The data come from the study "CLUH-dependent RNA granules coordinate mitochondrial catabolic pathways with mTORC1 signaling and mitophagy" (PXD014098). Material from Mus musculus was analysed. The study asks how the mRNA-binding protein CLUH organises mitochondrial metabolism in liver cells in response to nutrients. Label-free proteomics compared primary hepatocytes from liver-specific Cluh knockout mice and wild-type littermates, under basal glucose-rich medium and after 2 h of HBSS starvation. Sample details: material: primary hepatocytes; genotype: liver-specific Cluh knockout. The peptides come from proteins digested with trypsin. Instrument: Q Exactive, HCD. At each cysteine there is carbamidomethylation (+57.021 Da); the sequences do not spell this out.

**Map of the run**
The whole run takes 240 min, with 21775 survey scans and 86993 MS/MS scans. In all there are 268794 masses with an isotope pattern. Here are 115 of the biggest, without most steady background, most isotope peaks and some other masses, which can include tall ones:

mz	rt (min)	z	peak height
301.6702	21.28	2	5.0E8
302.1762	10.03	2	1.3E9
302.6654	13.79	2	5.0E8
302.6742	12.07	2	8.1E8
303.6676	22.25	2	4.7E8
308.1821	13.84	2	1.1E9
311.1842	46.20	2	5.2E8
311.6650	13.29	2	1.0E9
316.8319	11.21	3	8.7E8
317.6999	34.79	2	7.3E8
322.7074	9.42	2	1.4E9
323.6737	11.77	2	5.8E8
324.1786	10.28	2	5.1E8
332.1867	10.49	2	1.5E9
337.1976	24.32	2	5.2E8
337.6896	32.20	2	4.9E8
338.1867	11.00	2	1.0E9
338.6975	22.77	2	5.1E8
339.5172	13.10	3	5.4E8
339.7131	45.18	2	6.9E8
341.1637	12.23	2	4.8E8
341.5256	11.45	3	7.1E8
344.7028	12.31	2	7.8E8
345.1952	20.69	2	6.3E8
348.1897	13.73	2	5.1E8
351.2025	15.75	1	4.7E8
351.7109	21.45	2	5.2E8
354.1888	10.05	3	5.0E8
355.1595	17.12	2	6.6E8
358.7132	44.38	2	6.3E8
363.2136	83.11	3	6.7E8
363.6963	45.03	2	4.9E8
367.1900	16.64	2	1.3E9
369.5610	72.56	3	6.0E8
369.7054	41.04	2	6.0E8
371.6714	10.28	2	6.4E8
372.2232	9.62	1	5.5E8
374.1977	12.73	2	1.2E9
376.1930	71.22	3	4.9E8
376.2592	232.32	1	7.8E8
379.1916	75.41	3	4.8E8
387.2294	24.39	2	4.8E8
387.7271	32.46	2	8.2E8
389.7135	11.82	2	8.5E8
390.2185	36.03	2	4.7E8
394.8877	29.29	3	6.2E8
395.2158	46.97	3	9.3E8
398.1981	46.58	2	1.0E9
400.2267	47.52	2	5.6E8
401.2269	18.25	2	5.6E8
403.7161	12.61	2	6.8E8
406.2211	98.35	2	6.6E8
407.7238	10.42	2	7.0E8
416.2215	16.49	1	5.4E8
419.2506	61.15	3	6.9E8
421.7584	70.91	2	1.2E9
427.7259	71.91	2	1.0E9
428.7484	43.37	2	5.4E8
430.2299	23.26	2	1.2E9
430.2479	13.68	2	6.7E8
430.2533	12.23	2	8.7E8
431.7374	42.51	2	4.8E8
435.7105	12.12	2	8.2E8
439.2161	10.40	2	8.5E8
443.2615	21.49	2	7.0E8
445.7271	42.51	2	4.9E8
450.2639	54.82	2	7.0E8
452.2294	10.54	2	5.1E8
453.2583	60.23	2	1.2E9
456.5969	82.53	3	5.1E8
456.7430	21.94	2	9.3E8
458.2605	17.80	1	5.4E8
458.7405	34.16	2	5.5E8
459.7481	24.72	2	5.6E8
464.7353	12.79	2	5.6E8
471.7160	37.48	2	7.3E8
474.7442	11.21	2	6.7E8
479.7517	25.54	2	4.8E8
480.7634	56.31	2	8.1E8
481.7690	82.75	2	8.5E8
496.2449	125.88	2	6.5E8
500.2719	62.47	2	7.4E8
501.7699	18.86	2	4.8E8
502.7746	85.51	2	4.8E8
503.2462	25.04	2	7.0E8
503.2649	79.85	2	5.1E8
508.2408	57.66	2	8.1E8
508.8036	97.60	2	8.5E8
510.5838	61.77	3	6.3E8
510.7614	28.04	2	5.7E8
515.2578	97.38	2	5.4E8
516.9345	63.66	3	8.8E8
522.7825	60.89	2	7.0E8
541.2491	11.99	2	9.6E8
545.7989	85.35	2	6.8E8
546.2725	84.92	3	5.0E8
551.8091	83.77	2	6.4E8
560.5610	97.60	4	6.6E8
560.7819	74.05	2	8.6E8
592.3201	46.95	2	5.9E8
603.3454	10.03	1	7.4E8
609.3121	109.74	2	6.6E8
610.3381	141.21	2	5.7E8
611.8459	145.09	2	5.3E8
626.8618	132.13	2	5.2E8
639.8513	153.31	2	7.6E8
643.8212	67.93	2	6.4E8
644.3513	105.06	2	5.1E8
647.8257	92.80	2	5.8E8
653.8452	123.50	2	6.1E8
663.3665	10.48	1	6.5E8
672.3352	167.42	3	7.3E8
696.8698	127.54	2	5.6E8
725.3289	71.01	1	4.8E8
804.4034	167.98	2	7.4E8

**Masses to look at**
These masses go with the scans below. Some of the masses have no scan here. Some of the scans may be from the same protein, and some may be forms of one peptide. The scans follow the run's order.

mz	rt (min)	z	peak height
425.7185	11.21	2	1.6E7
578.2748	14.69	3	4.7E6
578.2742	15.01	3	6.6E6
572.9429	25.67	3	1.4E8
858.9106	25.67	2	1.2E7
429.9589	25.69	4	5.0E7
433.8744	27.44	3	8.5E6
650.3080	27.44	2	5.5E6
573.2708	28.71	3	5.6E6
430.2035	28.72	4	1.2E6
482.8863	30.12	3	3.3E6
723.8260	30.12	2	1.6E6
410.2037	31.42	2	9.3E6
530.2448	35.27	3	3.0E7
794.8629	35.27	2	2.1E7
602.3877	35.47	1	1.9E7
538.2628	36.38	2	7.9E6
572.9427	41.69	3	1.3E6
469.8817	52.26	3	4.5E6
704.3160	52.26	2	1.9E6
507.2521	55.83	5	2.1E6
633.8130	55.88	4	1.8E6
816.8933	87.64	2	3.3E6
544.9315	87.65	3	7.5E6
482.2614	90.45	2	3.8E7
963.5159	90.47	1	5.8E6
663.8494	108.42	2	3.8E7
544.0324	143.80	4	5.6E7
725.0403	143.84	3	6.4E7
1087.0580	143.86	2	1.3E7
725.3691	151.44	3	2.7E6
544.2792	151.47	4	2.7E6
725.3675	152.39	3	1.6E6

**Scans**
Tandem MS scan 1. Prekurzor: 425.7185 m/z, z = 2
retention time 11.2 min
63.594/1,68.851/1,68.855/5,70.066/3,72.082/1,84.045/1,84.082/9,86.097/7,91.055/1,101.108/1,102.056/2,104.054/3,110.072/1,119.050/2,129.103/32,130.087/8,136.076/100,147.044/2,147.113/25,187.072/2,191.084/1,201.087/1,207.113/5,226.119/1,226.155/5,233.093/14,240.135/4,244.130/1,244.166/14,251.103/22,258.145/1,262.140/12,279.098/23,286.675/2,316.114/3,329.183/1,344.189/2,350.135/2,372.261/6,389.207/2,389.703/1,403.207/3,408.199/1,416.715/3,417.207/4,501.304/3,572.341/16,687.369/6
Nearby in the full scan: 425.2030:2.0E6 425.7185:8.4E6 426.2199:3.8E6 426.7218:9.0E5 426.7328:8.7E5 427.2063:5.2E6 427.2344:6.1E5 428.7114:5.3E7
Fragment assignments:
147.11 → y_1 +K
244.17 → y_2 +P
372.26 → y_3 +K
501.30 → y_4 +E
572.34 → y_5 +A
286.68 → y_5(2+)
687.37 → y_6 +N[Deamidated]
344.19 → y_6(2+)
279.10 → b_2 +YN[Deamidated]
350.14 → b_3 +A
129.10 → y_1-18
130.09 → y_1-17
226.16 → y_2-18
251.10 → a_2
416.72 → precursor-18(2+)
417.21 → precursor-17(2+)
187.07 → int(N[Deamidated]A)
201.09 → int(AE)
240.14 → int(EK-18)
258.15 → int(EK)
316.11 → int(N[Deamidated]AE)
329.18 → int(AEK)
70.07 → imm P
84.05 → imm E-18
84.08 → imm K-17
101.11 → imm K
102.06 → imm E
136.08 → imm Y
Matches:
- YN[Deamidated]AEKPK | firm
Source protein: Catalase (Cat, P24270)

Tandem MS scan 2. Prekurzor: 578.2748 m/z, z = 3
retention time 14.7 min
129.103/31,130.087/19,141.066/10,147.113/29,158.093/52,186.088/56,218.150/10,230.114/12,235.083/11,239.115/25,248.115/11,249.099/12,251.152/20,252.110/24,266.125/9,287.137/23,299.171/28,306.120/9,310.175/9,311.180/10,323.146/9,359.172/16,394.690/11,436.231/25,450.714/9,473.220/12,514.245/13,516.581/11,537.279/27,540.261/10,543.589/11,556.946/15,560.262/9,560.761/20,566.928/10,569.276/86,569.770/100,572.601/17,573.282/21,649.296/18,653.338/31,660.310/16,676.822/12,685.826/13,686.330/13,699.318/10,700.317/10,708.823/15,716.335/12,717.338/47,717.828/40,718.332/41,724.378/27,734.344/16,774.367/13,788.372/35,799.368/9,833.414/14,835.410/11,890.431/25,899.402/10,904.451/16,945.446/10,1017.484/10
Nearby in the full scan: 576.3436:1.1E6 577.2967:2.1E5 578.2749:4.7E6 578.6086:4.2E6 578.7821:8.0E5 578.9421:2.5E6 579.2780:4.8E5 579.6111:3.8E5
Fragment assignments: no assignments
Matches: none found

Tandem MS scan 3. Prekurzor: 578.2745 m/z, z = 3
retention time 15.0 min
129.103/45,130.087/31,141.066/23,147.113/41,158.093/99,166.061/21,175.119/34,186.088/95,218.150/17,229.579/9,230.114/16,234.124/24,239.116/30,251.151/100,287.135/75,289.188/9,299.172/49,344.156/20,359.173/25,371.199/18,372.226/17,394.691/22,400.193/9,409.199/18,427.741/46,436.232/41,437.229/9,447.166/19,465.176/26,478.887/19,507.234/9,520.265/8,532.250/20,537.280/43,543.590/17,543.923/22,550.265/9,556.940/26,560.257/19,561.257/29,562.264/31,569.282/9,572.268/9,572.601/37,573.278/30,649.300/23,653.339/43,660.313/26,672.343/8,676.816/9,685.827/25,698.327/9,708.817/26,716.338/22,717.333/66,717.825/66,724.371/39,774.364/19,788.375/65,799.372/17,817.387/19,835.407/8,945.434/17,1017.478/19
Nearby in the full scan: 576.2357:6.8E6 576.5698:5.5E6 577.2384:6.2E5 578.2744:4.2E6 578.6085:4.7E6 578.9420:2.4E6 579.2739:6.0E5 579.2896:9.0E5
Fragment assignments: no assignments
Matches: unidentified

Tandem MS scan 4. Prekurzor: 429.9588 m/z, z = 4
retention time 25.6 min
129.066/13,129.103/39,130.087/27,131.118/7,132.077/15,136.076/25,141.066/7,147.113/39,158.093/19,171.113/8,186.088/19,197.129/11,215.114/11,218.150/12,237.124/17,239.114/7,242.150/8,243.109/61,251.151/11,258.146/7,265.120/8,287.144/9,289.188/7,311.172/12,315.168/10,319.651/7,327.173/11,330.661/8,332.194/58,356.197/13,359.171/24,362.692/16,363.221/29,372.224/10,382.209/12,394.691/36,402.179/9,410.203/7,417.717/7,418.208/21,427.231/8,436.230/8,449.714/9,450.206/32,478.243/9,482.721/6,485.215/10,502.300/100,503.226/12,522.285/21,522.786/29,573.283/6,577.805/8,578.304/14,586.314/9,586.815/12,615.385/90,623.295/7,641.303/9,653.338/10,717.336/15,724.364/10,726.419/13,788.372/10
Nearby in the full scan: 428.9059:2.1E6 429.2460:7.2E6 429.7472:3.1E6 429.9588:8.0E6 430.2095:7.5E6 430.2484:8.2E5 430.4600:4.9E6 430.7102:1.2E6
Fragment assignments:
147.11 → y_1 +K
218.15 → y_2 +A
289.19 → y_3 +A
573.28 → y_5 +HM[Oxidation]
287.14 → y_5(2+)
330.66 → y_6(2+) +S
717.34 → y_7 +G
359.17 → y_7(2+)
788.37 → y_8 +A
394.69 → y_8(2+)
186.09 → b_2 +NA
436.23 → b_4 +IH
641.30 → b_12(2+)
129.10 → y_1-18
130.09 → y_1-17
372.22 → y_4-64
653.34 → y_7-64
327.17 → y_7-64(2+)
362.69 → y_8-64(2+)
449.71 → y_9-18(2+)
450.21 → y_9-17(2+)
158.09 → a_2
402.18 → int(HTY)
503.23 → int(HTYT)
136.08 → imm Y
Matches:
- NAIHTYTQAGSHM[Oxidation]AAK | firm
Source protein: Catalase (Cat, P24270)

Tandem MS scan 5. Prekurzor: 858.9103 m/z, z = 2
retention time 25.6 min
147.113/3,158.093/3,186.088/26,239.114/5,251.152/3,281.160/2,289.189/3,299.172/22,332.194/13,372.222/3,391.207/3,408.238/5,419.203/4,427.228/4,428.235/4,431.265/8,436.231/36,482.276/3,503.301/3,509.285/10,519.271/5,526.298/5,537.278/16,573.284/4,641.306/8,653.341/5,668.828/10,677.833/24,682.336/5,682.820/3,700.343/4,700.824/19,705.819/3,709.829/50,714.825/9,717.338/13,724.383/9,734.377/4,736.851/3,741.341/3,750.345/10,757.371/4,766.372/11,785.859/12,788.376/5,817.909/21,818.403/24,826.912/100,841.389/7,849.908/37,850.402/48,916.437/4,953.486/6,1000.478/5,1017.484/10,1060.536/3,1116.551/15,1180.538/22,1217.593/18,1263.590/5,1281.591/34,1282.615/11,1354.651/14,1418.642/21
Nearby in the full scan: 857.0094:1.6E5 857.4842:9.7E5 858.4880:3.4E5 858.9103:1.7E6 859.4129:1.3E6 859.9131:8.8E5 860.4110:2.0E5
Same neutral mass as scan 4, in a different charge state and at about the same time. The peaks in common include that scan's b_2, b_4, b_12(2+), y_1, y_3, y_5, y_7 and y_8.
Fragment assignments:
147.11 → y_1 +K
289.19 → y_3 +AA
573.28 → y_5 +HM[Oxidation]
717.34 → y_7 +GS
788.38 → y_8 +A
916.44 → y_9 +Q
1017.48 → y_10 +T
1180.54 → y_11 +Y
1418.64 → y_13 +HT
709.83 → y_13(2+)
766.37 → y_14(2+) +I
186.09 → b_2 +NA
299.17 → b_3 +I
436.23 → b_4 +H
537.28 → b_5 +T
700.34 → b_6 +Y
1000.48 → b_9 +TQA
1281.59 → b_12 +GSH
641.31 → b_12(2+)
714.83 → b_13(2+) +M[Oxidation]
750.35 → b_14(2+) +A
785.86 → b_15(2+) +A
372.22 → y_4-64
653.34 → y_7-64
953.49 → y_10-64
1116.55 → y_11-64
1217.59 → y_12-64
1354.65 → y_13-64
677.83 → y_13-64(2+)
700.82 → y_13-18(2+)
734.38 → y_14-64(2+)
757.37 → y_14-18(2+)
281.16 → b_3-18
419.20 → b_4-17
519.27 → b_5-18
682.34 → b_6-18
1263.59 → b_12-18
705.82 → b_13-18(2+)
741.34 → b_14-18(2+)
158.09 → a_2
408.24 → a_4
509.29 → a_5
826.91 → precursor-64(2+)
849.91 → precursor-18(2+)
850.40 → precursor-17(2+)
239.11 → int(HT)
251.15 → int(IH)
Matches:
- NAIHTYTQAGSHM[Oxidation]AAK | good
- NAIHTYTQAGSH[Oxidation]MAAK | speculative
Source protein: Catalase (Cat, P24270)

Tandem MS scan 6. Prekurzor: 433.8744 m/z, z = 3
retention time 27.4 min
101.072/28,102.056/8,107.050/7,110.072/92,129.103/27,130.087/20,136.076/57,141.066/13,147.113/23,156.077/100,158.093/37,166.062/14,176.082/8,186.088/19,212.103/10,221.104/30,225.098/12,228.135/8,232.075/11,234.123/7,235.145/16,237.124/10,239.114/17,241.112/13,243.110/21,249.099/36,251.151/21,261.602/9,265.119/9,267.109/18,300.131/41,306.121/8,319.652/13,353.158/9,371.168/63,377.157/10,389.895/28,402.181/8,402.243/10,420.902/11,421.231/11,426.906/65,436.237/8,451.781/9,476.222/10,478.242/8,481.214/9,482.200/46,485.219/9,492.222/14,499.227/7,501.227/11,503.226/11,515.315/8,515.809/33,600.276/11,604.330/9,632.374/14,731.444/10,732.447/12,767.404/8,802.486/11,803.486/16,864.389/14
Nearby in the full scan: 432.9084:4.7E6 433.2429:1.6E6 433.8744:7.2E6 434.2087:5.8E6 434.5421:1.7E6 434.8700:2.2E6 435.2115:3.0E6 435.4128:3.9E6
Compared with scan 5, this peptide measures about 417.20 Da lighter. The peaks in common include that scan's b_2. Shifted by that mass: scan 5's y_5 to 156.08 (y_1 here), y_7 to 300.13 (y_3 here), y_8 to 371.17 (y_4 here), y_9 to 499.23 (y_5 here), y_10 to 600.28 (y_6 here).
Fragment assignments:
156.08 → y_1 +H
243.11 → y_2 +S
300.13 → y_3 +G
371.17 → y_4 +A
499.23 → y_5 +Q
600.28 → y_6 +T
864.39 → y_8 +TY
501.23 → y_9(2+) +H
186.09 → b_2 +NA
225.10 → y_2-18
353.16 → y_4-18
481.21 → y_5-18
482.20 → y_5-17
241.11 → y_5-18(2+)
492.22 → y_9-18(2+)
158.09 → a_2
221.10 → int(HT-18)
237.12 → int(TY-28)
239.11 → int(HT)
251.15 → int(IH)
265.12 → int(TY)
402.18 → int(HTY)
503.23 → int(HTYT)
101.07 → imm Q
110.07 → imm H
136.08 → imm Y
Matches:
- NAIHTYTQAGSH | firm
Source protein: Catalase (Cat, P24270)

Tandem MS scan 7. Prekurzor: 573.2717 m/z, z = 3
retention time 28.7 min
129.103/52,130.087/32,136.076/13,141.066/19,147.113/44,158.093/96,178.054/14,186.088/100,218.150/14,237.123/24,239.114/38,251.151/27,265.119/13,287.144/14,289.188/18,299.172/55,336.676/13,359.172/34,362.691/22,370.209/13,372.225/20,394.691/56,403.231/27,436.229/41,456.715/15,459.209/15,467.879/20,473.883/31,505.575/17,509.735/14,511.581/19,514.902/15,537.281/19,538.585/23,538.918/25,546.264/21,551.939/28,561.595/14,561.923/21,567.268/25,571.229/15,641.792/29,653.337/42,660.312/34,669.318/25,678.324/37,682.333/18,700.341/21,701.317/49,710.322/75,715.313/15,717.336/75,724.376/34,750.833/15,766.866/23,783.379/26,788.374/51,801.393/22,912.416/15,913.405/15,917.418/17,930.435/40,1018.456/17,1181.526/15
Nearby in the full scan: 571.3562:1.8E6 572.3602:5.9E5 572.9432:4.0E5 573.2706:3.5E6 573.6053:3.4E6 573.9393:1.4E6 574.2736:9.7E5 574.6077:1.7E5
Compared with scan 4, the neutral mass is about 0.99 Da heavier. Recurring here: that scan's y_1, y_2, y_3, y_5(2+), y_7, y_7(2+), y_8 and y_8(2+). Moved by the same mass, divided by the ion's charge: that scan's b_12(2+) to 641.79.
Fragment assignments:
147.11 → y_1 +K
218.15 → y_2 +A
289.19 → y_3 +A
287.14 → y_5(2+) +HM[Oxidation]
660.31 → y_6 +S
717.34 → y_7 +G
359.17 → y_7(2+)
788.37 → y_8 +A
394.69 → y_8(2+)
917.42 → y_9 +Q[Deamidated]
459.21 → y_9(2+)
1018.46 → y_10 +T
509.74 → y_10(2+)
1181.53 → y_11 +Y
710.32 → y_13(2+) +HT
473.88 → y_13(3+)
766.87 → y_14(2+) +I
511.58 → y_14(3+)
186.09 → b_2 +NA
299.17 → b_3 +I
436.23 → b_4 +H
537.28 → b_5 +T
700.34 → b_6 +Y
801.39 → b_7 +T
930.44 → b_8 +Q[Deamidated]
641.79 → b_12(2+)
715.31 → b_13(2+) +M[Oxidation]
750.83 → b_14(2+) +A
129.10 → y_1-18
130.09 → y_1-17
372.23 → y_4-64
653.34 → y_7-64
724.38 → y_8-64
362.69 → y_8-64(2+)
678.32 → y_13-64(2+)
701.32 → y_13-18(2+)
682.33 → b_6-18
783.38 → b_7-18
912.42 → b_8-18
913.41 → b_8-17
456.72 → b_8-18(2+)
158.09 → a_2
551.94 → precursor-64(3+)
567.27 → precursor-18(3+)
237.12 → int(TY-28)
239.11 → int(HT)
251.15 → int(IH)
265.12 → int(TY)
136.08 → imm Y
Matches:
- NAIHTYTQ[Deamidated]AGSHM[Oxidation]AAK | good
- NAIHTYTQ[Deamidated]AGSH[Oxidation]MAAK | speculative
Source protein: Catalase (Cat, P24270)

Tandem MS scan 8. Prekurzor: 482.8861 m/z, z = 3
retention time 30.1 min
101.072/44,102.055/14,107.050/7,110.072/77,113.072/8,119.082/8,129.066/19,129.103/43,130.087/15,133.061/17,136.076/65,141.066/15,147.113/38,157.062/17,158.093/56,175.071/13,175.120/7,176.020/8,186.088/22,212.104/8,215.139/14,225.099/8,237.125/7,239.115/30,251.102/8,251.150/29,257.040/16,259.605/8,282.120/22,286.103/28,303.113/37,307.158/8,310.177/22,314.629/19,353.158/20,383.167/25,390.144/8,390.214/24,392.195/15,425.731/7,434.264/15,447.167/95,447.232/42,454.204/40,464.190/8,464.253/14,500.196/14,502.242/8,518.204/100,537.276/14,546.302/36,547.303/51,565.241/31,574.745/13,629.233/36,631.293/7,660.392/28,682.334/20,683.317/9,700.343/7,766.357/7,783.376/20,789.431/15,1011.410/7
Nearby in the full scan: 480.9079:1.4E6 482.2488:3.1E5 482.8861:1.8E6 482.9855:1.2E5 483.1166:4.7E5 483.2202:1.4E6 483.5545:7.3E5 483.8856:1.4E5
Compared with scan 5, the neutral mass is about 270.17 Da lighter. Shared peaks include that scan's b_2, b_5 and b_6. Shifted by that mass, divided by the ion's charge: scan 5's y_5 to 303.11 (y_2 here), y_7 to 447.17 (y_4 here), y_8 to 518.20 (y_5 here), y_13(2+) to 574.75 (y_10(2+) here), y_14(2+) to 631.29 (y_11(2+) here).
Fragment assignments:
303.11 → y_2 +HM[Oxidation]
390.14 → y_3 +S
447.17 → y_4 +G
518.20 → y_5 +A
259.61 → y_5(2+)
574.75 → y_10(2+)
631.29 → y_11(2+) +I
186.09 → b_2 +NA
537.28 → b_5 +IHT
700.34 → b_6 +Y
102.06 → y_1-64
239.12 → y_2-64
383.17 → y_4-64
454.20 → y_5-64
500.20 → y_5-18
629.23 → y_6-17
314.63 → y_6-18(2+)
682.33 → b_6-18
683.32 → b_6-17
783.38 → b_7-18
392.20 → b_7-18(2+)
158.09 → a_2
129.07 → int(AG)
225.10 → int(SH)
251.15 → int(IH)
282.12 → int(GSH)
353.16 → int(AGSH)
101.07 → imm Q
110.07 → imm H
136.08 → imm Y
Matches:
- NAIHTYTQAGSHM[Oxidation] | good
- NAIHTYTQAGSH[Oxidation]M | speculative
Source protein: Catalase (Cat, P24270)

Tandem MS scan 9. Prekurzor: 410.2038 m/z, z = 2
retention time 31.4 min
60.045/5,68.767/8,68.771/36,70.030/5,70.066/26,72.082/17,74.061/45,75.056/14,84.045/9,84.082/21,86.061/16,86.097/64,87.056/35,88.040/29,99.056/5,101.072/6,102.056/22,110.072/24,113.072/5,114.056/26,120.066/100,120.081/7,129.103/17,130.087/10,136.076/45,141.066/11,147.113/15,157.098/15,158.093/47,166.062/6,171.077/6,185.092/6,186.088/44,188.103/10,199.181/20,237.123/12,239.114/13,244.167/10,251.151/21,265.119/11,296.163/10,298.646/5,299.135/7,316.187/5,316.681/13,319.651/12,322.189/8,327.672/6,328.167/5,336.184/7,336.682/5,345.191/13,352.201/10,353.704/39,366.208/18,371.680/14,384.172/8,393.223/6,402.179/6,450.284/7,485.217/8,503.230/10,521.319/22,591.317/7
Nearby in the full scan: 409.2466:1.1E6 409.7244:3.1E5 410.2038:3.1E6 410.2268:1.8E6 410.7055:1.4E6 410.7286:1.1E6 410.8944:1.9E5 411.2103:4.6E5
Against scan 6, the neutral mass is about 480.21 Da lighter. Recurring here: that scan's b_2. Shifted by that mass: scan 6's y_6 to 120.07 (y_1 here), y_8 to 384.17 (y_3 here).
Fragment assignments:
120.07 → y_1 +T
384.17 → y_3 +TY
186.09 → b_2 +NA
102.06 → y_1-18
265.12 → y_2-18
503.23 → y_4-18
87.06 → a_1
158.09 → a_2
322.19 → int(AIH)
352.20 → int(IHT)
402.18 → int(HTY)
74.06 → imm T
86.10 → imm L/I
110.07 → imm H
136.08 → imm Y
Matches:
- NAIHTYT | tentative
Source protein: Catalase (Cat, P24270), if the peptide is right

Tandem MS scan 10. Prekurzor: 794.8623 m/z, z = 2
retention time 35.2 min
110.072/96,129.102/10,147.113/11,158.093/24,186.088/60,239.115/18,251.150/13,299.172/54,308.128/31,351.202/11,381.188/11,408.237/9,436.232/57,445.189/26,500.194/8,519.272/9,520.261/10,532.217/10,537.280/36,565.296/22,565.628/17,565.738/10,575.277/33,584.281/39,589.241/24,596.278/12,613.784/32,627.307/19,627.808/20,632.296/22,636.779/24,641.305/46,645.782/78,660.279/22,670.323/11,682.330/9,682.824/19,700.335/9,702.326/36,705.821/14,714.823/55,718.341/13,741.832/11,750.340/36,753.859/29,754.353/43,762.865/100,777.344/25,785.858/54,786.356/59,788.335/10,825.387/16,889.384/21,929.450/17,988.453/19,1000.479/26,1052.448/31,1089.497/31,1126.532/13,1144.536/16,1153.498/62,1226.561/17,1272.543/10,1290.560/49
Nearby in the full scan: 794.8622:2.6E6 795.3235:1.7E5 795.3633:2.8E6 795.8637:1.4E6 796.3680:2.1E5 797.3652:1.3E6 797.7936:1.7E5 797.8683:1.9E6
Compared with scan 5, this peptide measures about 128.10 Da lighter. Shared peaks include that scan's b_2, b_3, b_4, b_5, b_9, b_12(2+), b_13(2+) and b_14(2+). Moved by the same mass: scan 5's y_5 to 445.19 (y_4 here), y_7 to 589.24 (y_6 here), y_8 to 660.28 (y_7 here), y_9 to 788.34 (y_8 here), y_10 to 889.38 (y_9 here).
Fragment assignments:
308.13 → y_3 +M[Oxidation]AA
445.19 → y_4 +H
532.22 → y_5 +S
589.24 → y_6 +G
660.28 → y_7 +A
788.34 → y_8 +Q
889.38 → y_9 +T
1052.45 → y_10 +Y
1153.50 → y_11 +T
1290.56 → y_12 +H
645.78 → y_12(2+)
702.33 → y_13(2+) +I
186.09 → b_2 +NA
299.17 → b_3 +I
436.23 → b_4 +H
537.28 → b_5 +T
929.45 → b_8 +YTQ
1000.48 → b_9 +A
1144.54 → b_11 +GS
641.31 → b_12(2+) +H
714.82 → b_13(2+) +M[Oxidation]
750.34 → b_14(2+) +A
381.19 → y_4-64
596.28 → y_7-64
825.39 → y_9-64
988.45 → y_10-64
1089.50 → y_11-64
1226.56 → y_12-64
1272.54 → y_12-18
613.78 → y_12-64(2+)
636.78 → y_12-18(2+)
670.32 → y_13-64(2+)
519.27 → b_5-18
682.33 → b_6-18
1126.53 → b_11-18
632.30 → b_12-18(2+)
705.82 → b_13-18(2+)
741.83 → b_14-17(2+)
158.09 → a_2
408.24 → a_4
762.87 → precursor-64(2+)
785.86 → precursor-18(2+)
786.36 → precursor-17(2+)
239.12 → int(HT)
251.15 → int(IH)
110.07 → imm H
Matches:
- NAIHTYTQAGSHM[Oxidation]AA | firm
Source protein: Catalase (Cat, P24270)

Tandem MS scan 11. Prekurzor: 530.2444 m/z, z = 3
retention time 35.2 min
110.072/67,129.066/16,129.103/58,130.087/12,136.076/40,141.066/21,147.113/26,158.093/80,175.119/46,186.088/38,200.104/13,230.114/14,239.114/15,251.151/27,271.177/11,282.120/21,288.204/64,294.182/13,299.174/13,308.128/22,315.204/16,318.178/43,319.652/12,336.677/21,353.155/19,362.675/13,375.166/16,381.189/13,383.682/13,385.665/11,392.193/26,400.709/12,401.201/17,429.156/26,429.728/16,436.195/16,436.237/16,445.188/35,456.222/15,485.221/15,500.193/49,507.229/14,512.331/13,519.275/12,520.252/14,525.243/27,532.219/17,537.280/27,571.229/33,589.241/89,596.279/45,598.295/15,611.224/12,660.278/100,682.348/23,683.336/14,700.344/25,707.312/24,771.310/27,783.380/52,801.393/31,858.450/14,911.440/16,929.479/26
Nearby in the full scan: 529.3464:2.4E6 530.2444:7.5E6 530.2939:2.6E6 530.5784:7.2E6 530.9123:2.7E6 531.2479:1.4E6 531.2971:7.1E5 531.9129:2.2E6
The same neutral mass as scan 10, at another charge and at about the same time. Recurring here: scan 10's b_3, b_4, b_5, y_3, y_4, y_5, y_6 and y_7.
Fragment assignments:
308.13 → y_3 +M[Oxidation]AA
445.19 → y_4 +H
532.22 → y_5 +S
589.24 → y_6 +G
660.28 → y_7 +A
186.09 → b_2 +NA
299.17 → b_3 +I
436.24 → b_4 +H
537.28 → b_5 +T
700.34 → b_6 +Y
801.39 → b_7 +T
401.20 → b_7(2+)
381.19 → y_4-64
525.24 → y_6-64
571.23 → y_6-18
596.28 → y_7-64
771.31 → y_8-17
385.67 → y_8-18(2+)
436.20 → y_9-18(2+)
519.28 → b_5-18
520.25 → b_5-17
783.38 → b_7-18
392.19 → b_7-18(2+)
911.44 → b_8-18
456.22 → b_8-18(2+)
158.09 → a_2
271.18 → a_3
129.07 → int(AG)
200.10 → int(QA)
230.11 → int(TQ)
239.11 → int(HT)
251.15 → int(IH)
282.12 → int(GSH)
353.16 → int(AGSH)
429.16 → int(GSHM[Oxidation])
110.07 → imm H
136.08 → imm Y
Matches:
- NAIHTYTQAGSHM[Oxidation]AA | good
Source protein: Catalase (Cat, P24270)

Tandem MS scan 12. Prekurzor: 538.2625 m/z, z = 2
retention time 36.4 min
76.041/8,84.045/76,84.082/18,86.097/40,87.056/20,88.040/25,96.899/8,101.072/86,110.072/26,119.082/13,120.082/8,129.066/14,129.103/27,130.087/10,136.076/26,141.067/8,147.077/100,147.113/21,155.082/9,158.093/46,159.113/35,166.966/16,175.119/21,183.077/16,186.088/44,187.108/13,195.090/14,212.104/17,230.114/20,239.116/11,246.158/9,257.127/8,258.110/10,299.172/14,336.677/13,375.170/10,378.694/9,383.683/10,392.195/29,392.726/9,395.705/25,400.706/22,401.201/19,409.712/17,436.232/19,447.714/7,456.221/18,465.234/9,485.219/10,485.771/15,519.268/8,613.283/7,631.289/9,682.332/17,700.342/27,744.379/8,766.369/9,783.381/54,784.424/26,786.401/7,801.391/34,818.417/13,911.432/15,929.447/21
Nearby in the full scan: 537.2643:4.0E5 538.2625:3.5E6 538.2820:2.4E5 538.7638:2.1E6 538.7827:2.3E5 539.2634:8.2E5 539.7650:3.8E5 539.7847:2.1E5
Relative to scan 6, this peptide measures about 224.09 Da lighter. Shared peaks include that scan's b_2. Shifted by that mass: scan 6's y_3 to 76.04 (y_1 here), y_4 to 147.08 (y_2 here).
Fragment assignments:
76.04 → y_1 +G
147.08 → y_2 +A
186.09 → b_2 +NA
299.17 → b_3 +I
436.23 → b_4 +H
700.34 → b_6 +TY
801.39 → b_7 +T
401.20 → b_7(2+)
929.45 → b_8 +Q
129.07 → y_2-18
257.13 → y_3-18
258.11 → y_3-17
519.27 → b_5-18
682.33 → b_6-18
783.38 → b_7-18
392.20 → b_7-18(2+)
911.43 → b_8-18
456.22 → b_8-18(2+)
87.06 → a_1
158.09 → a_2
212.10 → int(TQ-18)
230.11 → int(TQ)
239.12 → int(HT)
84.05 → imm Q-17
86.10 → imm L/I
101.07 → imm Q
110.07 → imm H
136.08 → imm Y
Matches:
- NAIHTYTQAG | firm
Source protein: Catalase (Cat, P24270)

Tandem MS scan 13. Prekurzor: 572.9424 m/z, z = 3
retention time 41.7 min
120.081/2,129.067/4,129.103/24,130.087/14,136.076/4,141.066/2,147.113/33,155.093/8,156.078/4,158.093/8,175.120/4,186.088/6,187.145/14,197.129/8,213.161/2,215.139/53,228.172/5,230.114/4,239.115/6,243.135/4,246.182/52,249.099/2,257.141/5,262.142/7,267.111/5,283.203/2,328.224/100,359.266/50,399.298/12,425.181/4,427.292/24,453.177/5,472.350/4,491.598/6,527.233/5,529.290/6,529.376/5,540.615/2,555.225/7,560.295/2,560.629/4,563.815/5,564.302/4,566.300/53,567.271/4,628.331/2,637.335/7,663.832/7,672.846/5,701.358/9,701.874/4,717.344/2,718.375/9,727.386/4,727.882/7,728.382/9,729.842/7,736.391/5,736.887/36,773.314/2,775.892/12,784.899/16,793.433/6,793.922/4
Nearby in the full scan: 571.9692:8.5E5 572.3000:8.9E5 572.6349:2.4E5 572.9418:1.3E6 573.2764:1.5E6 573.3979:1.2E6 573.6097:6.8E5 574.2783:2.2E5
Same neutral mass as scan 5, in a different charge state, but 16 min later. Recurring here: scan 5's b_2, y_1 and y_7.
Fragment assignments:
147.11 → y_1 +K
717.34 → y_7
186.09 → b_2 +NA
129.10 → y_1-18
130.09 → y_1-17
158.09 → a_2
567.27 → precursor-17(3+)
136.08 → imm Y
Matches:
- NAIHTYTQAGSHM[Oxidation]AAK | tentative
Source protein: Catalase (Cat, P24270), if the peptide is right

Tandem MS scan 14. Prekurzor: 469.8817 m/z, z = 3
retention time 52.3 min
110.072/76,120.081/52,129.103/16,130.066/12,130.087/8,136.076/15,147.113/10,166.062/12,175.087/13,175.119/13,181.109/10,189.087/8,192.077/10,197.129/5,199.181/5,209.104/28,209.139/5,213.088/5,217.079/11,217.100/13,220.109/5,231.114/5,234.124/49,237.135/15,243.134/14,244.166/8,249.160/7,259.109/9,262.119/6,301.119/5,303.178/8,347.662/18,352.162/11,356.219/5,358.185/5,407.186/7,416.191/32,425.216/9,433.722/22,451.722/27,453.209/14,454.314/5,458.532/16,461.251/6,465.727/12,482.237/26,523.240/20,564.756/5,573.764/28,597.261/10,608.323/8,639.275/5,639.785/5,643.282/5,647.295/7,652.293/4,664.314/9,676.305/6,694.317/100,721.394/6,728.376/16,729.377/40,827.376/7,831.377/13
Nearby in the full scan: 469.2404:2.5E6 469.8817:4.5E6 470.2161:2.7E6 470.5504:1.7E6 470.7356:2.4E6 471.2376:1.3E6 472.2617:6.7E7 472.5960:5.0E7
Fragment assignments: no assignments
Matches: not identified

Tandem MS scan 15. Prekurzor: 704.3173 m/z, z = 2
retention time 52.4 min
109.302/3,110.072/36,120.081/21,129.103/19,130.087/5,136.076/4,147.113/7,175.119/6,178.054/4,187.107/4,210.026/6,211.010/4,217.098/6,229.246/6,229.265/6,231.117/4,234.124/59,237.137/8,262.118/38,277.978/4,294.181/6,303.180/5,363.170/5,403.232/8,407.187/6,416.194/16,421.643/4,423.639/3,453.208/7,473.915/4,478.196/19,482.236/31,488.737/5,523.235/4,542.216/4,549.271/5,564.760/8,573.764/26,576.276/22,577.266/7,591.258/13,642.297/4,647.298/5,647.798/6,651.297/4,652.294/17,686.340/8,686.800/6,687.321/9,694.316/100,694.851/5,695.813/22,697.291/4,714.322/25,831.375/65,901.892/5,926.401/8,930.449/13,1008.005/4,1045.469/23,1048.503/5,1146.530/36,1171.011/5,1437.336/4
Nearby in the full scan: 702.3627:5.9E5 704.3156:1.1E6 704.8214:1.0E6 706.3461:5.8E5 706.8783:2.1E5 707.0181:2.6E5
Fragment assignments: no assignments
Matches: unassigned

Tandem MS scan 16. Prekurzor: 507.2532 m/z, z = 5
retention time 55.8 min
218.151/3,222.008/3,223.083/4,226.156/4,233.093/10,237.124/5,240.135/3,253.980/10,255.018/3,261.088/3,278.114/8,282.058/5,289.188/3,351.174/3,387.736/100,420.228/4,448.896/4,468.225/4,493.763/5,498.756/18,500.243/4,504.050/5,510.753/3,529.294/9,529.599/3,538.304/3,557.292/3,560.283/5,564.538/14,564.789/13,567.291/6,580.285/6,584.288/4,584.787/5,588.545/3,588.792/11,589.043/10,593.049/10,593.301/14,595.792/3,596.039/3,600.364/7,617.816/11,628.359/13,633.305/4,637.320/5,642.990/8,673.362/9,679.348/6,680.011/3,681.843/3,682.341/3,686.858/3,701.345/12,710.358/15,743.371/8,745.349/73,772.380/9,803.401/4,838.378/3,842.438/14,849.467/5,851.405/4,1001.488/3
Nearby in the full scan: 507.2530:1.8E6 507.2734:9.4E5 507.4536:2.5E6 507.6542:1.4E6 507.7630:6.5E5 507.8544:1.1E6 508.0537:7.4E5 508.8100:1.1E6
Fragment assignments:
218.15 → y_2 +AK
289.19 → y_3 +A
420.23 → y_4 +M
557.29 → y_5 +H
701.35 → y_7 +GS
351.17 → y_7(2+)
772.38 → y_8 +A
1001.49 → y_10 +TQ
633.31 → y_12(2+) +TY
468.23 → y_13(3+) +H
529.60 → y_15(3+) +AI
851.41 → y_16(2+) +N[Deamidated]
642.99 → y_18(3+) +PK
278.11 → b_2 +YN
261.09 → b_2-17
Matches:
- YNAEKPKN[Deamidated]AIHTYTQAGSHMAAK | good
Source protein: Catalase (Cat, P24270)

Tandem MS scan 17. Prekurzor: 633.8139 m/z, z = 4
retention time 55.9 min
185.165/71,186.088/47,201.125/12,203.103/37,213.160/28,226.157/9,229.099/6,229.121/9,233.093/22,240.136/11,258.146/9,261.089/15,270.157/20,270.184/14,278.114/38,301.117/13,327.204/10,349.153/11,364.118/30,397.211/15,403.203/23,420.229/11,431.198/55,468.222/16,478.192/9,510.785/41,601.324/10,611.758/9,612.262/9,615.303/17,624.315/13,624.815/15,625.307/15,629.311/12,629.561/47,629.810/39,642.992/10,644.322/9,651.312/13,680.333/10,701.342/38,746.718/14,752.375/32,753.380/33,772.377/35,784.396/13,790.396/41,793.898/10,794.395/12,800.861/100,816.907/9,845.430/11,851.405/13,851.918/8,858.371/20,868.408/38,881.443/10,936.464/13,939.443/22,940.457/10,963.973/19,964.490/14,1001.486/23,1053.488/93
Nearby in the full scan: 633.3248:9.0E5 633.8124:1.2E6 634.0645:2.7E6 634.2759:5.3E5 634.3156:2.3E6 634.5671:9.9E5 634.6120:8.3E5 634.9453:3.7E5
The same neutral mass as scan 16, in a different charge state and at about the same time. Shared peaks include that scan's b_2, y_4, y_7, y_8, y_10, y_13(3+), y_16(2+) and y_18(3+).
Fragment assignments:
420.23 → y_4
644.32 → y_6 +SH
701.34 → y_7 +G
772.38 → y_8 +A
1001.49 → y_10 +TQ
468.22 → y_13(3+) +HTY
793.90 → y_15(2+) +AI
851.41 → y_16(2+) +N[Deamidated]
963.97 → y_18(2+) +PK
642.99 → y_18(3+)
752.38 → y_21(3+) +AEK
790.40 → y_22(3+) +N
278.11 → b_2 +YN
349.15 → b_3 +A
478.19 → b_4 +E
816.91 → b_14(2+)
201.13 → y_2-17
403.20 → y_4-17
261.09 → b_2-17
936.46 → b_17-17(2+)
629.31 → precursor-18(4+)
629.56 → precursor-17(4+)
629.81 → precursor-17(4+) isotope
794.40 → y_15(2+) isotope
Matches:
- YNAEKPKN[Deamidated]AIHTYTQAGSHMAAK | good
Source protein: Catalase (Cat, P24270)

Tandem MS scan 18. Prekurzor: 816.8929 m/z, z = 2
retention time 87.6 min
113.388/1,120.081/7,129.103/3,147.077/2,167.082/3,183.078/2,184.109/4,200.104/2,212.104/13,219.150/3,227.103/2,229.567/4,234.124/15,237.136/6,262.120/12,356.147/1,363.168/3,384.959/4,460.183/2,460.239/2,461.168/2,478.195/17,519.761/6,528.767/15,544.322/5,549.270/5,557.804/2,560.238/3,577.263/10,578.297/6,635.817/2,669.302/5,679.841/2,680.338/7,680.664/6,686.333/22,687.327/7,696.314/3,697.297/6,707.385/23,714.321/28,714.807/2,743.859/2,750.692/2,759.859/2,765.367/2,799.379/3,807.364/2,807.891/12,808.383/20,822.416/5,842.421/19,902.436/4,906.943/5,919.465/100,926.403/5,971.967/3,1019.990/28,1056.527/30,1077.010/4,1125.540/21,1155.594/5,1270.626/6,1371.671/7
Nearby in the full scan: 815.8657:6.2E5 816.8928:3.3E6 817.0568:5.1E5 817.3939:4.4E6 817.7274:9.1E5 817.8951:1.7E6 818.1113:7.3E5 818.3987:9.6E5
Fragment assignments:
147.08 → y_1 +Q
544.32 → y_5
707.39 → y_6 +Y
822.42 → y_7 +D
919.47 → y_8 +P
460.24 → y_8(2+)
1056.53 → y_9 +H
528.77 → y_9(2+)
1155.59 → y_10 +V
578.30 → y_10(2+)
1270.63 → y_11 +D
635.82 → y_11(2+)
1371.67 → y_12 +T
686.33 → y_12(2+)
262.12 → b_2 +NF
363.17 → b_3 +T
478.20 → b_4 +D
577.26 → b_5 +V
714.32 → b_6 +H
926.40 → b_8 +PD
743.86 → b_13(2+)
902.44 → y_8-17
519.76 → y_9-18(2+)
460.18 → b_4-18
461.17 → b_4-17
560.24 → b_5-17
696.31 → b_6-18
697.30 → b_6-17
234.12 → a_2
549.27 → a_5
807.89 → precursor-18(2+)
808.38 → precursor-17(2+)
237.14 → int(VH)
120.08 → imm F
Matches:
- NFTDVHPDYGARIQ | firm
Source protein: Catalase (Cat, P24270)

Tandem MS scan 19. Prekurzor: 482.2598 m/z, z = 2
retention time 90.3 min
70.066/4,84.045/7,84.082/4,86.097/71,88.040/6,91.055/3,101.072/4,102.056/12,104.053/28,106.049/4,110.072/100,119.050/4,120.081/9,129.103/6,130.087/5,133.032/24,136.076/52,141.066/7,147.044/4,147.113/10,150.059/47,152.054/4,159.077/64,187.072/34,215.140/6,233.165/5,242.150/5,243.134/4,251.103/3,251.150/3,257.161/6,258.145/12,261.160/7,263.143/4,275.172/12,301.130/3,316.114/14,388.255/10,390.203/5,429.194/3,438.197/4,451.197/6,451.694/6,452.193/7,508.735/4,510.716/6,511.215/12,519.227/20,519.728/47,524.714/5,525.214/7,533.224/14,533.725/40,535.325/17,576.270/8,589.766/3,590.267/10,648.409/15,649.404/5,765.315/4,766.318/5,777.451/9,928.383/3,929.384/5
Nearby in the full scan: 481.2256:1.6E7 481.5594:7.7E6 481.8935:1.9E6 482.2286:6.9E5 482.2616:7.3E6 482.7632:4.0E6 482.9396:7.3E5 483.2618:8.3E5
Fragment assignments:
147.11 → y_1 +K
275.17 → y_2 +Q
388.26 → y_3 +I
535.33 → y_4 +F
648.41 → y_5 +L
777.45 → y_6 +Q[Deamidated]
187.07 → b_2 +DA
316.11 → b_3 +Q[Deamidated]
429.19 → b_4 +L
576.27 → b_5 +F
129.10 → y_1-18
130.09 → y_1-17
257.16 → y_2-18
258.15 → y_2-17
88.04 → a_1
159.08 → a_2
390.20 → int(Q[Deamidated]LF)
84.05 → imm Q-17
84.08 → imm K-17
86.10 → imm L/I
101.07 → imm Q
120.08 → imm F
Matches:
- DAQ[Deamidated]LFIQK | firm
Source protein: Catalase (Cat, P24270)

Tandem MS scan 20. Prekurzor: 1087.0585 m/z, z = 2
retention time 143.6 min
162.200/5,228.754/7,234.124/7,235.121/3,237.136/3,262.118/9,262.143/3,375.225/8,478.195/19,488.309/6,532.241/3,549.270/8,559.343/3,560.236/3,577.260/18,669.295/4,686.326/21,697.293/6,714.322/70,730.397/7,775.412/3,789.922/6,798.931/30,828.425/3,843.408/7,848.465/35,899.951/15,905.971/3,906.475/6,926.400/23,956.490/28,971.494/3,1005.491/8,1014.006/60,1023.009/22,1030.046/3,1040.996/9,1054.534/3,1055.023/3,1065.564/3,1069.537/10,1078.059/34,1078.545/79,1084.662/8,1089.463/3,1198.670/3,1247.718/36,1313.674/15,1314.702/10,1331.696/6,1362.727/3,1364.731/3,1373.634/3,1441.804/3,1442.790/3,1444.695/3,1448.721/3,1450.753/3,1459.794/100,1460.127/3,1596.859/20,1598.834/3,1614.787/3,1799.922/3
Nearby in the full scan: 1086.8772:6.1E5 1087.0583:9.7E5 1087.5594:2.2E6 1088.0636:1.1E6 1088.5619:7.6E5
Relative to scan 18, the neutral mass is about 540.33 Da heavier. Recurring here: that scan's b_2, b_4, b_5, b_6 and b_8. Moved by the same mass, divided by the ion's charge: that scan's b_13(2+) to 1014.01 (b_18(2+) here), y_5 to 1084.66 (y_10 here), y_6 to 1247.72 (y_11 here), y_7 to 1362.73 (y_12 here), y_8 to 1459.79 (y_13 here).
Fragment assignments:
262.14 → y_2 +DK
375.23 → y_3 +L
488.31 → y_4 +L
559.34 → y_5 +A
1084.66 → y_10
1247.72 → y_11 +Y
1362.73 → y_12 +D
1459.79 → y_13 +P
730.40 → y_13(2+)
1596.86 → y_14 +H
798.93 → y_14(2+)
848.47 → y_15(2+) +V
905.97 → y_16(2+) +D
1030.05 → y_18(2+) +FT
262.12 → b_2 +NF
478.20 → b_4 +TD
577.26 → b_5 +V
714.32 → b_6 +H
926.40 → b_8 +PD
1089.46 → b_9 +Y
1373.63 → b_12 +GAR
1614.79 → b_14 +IQ
843.41 → b_15(2+) +A
899.95 → b_16(2+) +L
956.49 → b_17(2+) +L
1014.01 → b_18(2+) +D
1441.80 → y_13-18
1442.79 → y_13-17
789.92 → y_14-18(2+)
560.24 → b_5-17
697.29 → b_6-17
1005.49 → b_18-17(2+)
234.12 → a_2
549.27 → a_5
686.33 → a_6
1078.06 → precursor-18(2+)
1078.55 → precursor-17(2+)
235.12 → int(HP)
237.14 → int(VH)
Matches:
- NFTDVHPDYGARIQALLDK | firm
Source protein: Catalase (Cat, P24270)

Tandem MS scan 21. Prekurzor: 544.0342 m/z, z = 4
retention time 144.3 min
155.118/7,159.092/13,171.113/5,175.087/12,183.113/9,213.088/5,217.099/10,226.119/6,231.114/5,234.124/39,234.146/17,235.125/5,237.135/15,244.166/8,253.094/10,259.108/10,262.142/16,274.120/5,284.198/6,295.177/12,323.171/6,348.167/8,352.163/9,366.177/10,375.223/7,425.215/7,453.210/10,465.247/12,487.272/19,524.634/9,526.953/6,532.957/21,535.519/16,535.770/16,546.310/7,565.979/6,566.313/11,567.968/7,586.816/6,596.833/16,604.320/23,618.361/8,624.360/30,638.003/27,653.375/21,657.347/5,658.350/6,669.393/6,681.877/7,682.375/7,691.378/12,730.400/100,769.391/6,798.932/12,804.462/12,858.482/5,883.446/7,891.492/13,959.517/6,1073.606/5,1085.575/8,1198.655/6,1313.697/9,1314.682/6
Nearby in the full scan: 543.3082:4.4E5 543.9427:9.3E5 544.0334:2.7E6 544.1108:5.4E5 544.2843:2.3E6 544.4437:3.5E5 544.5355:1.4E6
The same neutral mass as scan 20, at another charge. Recurring here: scan 20's y_2, y_3, y_13(2+) and y_14(2+).
Fragment assignments:
262.14 → y_2 +DK
375.22 → y_3 +L
624.36 → y_11(2+)
681.88 → y_12(2+) +D
730.40 → y_13(2+) +P
487.27 → y_13(3+)
798.93 → y_14(2+) +H
532.96 → y_14(3+)
565.98 → y_15(3+) +V
604.32 → y_16(3+) +D
638.00 → b_17(3+)
669.39 → y_6-18
234.12 → a_2
213.09 → int(PD)
237.14 → int(VH)
352.16 → int(DVH)
453.21 → int(TDVH)
566.31 → y_15(3+) isotope
682.38 → y_12(2+) isotope
Matches:
- NFTDVHPDYGARIQALLDK | good
Source protein: Catalase (Cat, P24270)

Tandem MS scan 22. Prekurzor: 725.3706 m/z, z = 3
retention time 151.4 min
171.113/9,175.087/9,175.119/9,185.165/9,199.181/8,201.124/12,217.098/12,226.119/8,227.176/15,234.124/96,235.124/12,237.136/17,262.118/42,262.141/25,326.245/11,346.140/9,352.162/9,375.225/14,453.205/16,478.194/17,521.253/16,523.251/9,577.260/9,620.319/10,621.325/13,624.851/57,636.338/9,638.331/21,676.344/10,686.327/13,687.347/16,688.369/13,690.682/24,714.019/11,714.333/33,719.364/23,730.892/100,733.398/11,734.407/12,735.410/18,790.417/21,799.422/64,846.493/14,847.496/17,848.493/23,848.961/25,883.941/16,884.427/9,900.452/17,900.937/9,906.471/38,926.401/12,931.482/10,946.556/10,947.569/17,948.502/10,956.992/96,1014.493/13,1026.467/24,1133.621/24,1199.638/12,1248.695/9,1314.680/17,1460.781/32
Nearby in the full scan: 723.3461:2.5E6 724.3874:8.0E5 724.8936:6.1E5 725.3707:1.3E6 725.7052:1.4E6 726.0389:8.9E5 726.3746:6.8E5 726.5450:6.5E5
Against scan 21, this peptide measures about 0.98 Da heavier. The peaks in common include scan 21's y_2 and y_3. Moved by the same mass, divided by the ion's charge: scan 21's y_11(2+) to 624.85, y_13(2+) to 730.89, y_14(2+) to 799.42.
Fragment assignments:
262.14 → y_2 +DK
375.23 → y_3 +L
1248.70 → y_11
624.85 → y_11(2+)
1460.78 → y_13 +PD
730.89 → y_13(2+)
799.42 → y_14(2+) +H
848.96 → y_15(2+) +V
906.47 → y_16(2+) +D
638.33 → y_17(3+) +T
262.12 → b_2 +NF
478.19 → b_4 +TD
577.26 → b_5 +V
714.33 → b_6 +H
926.40 → b_8 +PD
900.45 → b_16(2+)
956.99 → b_17(2+) +L
1014.49 → b_18(2+) +D
790.42 → y_14-18(2+)
346.14 → b_3-17
234.12 → a_2
686.33 → a_6
719.36 → precursor-18(3+)
199.18 → int(LL-28)
227.18 → int(LL)
237.14 → int(VH)
352.16 → int(DVH)
Matches:
- NFTDVHPDYGARIQ[Deamidated]ALLDK | good
Source protein: Catalase (Cat, P24270)

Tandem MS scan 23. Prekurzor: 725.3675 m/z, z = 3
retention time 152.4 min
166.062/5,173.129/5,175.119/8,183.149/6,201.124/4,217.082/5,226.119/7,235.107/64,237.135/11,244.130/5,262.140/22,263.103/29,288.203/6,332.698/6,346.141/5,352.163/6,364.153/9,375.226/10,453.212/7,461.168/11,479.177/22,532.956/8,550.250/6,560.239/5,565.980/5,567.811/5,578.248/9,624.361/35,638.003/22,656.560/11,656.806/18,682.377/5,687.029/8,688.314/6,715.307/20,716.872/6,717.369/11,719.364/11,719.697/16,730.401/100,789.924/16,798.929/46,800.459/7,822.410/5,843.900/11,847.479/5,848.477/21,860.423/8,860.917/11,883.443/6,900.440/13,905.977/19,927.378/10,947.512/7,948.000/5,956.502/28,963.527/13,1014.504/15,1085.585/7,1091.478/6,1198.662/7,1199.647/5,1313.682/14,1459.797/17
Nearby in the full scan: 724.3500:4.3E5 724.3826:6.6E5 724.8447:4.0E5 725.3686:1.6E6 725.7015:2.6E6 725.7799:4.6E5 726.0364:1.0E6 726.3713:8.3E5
Same precursor as scan 22. A modification may sit on another residue here, which would move the fragments between the two sites. Recurring here: that scan's b_16(2+), b_18(2+), y_2 and y_3.
Fragment assignments:
262.14 → y_2 +DK
375.23 → y_3 +L
624.36 → y_11(2+)
1459.80 → y_13 +PD
730.40 → y_13(2+)
798.93 → y_14(2+) +H
905.98 → y_16(2+) +DV
956.50 → y_17(2+) +T
638.00 → y_17(3+)
687.03 → y_18(3+) +F
263.10 → b_2 +N[Deamidated]F
364.15 → b_3 +T
479.18 → b_4 +D
578.25 → b_5 +V
715.31 → b_6 +H
927.38 → b_8 +PD
843.90 → b_15(2+)
900.44 → b_16(2+) +L
1014.50 → b_18(2+) +LD
244.13 → y_2-18
789.92 → y_14-18(2+)
948.00 → y_17-17(2+)
346.14 → b_3-18
461.17 → b_4-18
560.24 → b_5-18
235.11 → a_2
550.25 → a_5
719.36 → precursor-18(3+)
719.70 → precursor-17(3+)
217.08 → int(TD)
237.14 → int(VH)
352.16 → int(DVH)
453.21 → int(TDVH)
Matches:
- N[Deamidated]FTDVHPDYGARIQALLDK | firm
Source protein: Catalase (Cat, P24270)

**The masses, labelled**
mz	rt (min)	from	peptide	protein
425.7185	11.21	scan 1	YN[Deamidated]AEKPK	Cat
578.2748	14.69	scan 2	unknown	-
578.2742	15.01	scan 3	unknown	-
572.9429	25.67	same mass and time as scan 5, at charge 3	NAIHTYTQAGSHM[Oxidation]AAK (site uncertain)	Cat
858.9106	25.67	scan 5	NAIHTYTQAGSHM[Oxidation]AAK (site uncertain)	Cat
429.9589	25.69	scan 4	NAIHTYTQAGSHM[Oxidation]AAK	Cat
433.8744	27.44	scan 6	NAIHTYTQAGSH	Cat
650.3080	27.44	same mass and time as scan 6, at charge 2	NAIHTYTQAGSH	Cat
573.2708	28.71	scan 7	NAIHTYTQ[Deamidated]AGSHM[Oxidation]AAK (site uncertain)	Cat
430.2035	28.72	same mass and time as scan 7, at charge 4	NAIHTYTQ[Deamidated]AGSHM[Oxidation]AAK (site uncertain)	Cat
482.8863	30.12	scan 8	NAIHTYTQAGSHM[Oxidation] (site uncertain)	Cat
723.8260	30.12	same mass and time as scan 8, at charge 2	NAIHTYTQAGSHM[Oxidation] (site uncertain)	Cat
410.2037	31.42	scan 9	NAIHTYT (uncertain)	Cat, if the peptide is right
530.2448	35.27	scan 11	NAIHTYTQAGSHM[Oxidation]AA	Cat
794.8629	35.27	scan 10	NAIHTYTQAGSHM[Oxidation]AA	Cat
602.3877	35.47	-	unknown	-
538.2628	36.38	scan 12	NAIHTYTQAG	Cat
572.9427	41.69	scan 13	NAIHTYTQAGSHM[Oxidation]AAK (uncertain)	Cat, if the peptide is right
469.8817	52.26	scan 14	unknown	-
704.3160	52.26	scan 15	unknown	-
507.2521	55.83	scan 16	YNAEKPKN[Deamidated]AIHTYTQAGSHMAAK	Cat
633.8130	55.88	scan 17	YNAEKPKN[Deamidated]AIHTYTQAGSHMAAK	Cat
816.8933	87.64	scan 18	NFTDVHPDYGARIQ	Cat
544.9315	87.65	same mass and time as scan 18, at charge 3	NFTDVHPDYGARIQ	Cat
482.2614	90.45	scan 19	DAQ[Deamidated]LFIQK	Cat
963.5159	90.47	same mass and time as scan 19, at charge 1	DAQ[Deamidated]LFIQK	Cat
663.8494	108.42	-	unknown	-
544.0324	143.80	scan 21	NFTDVHPDYGARIQALLDK	Cat
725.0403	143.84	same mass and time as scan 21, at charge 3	NFTDVHPDYGARIQALLDK	Cat
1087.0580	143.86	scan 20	NFTDVHPDYGARIQALLDK	Cat
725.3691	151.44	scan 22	NFTDVHPDYGARIQ[Deamidated]ALLDK	Cat
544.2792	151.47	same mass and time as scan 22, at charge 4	NFTDVHPDYGARIQ[Deamidated]ALLDK	Cat
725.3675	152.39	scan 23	N[Deamidated]FTDVHPDYGARIQALLDK	Cat

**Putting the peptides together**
- Scans 1, 4, 5, 6, 7, 8, 10, 11, 12, 16, 17, 18, 19, 20, 21, 22 and 23: 10 peptides of Catalase (Cat, P24270). These scans cover residues 469-476 and 481-522 of its 527 residues. Scans 9 and 13 may belong here too.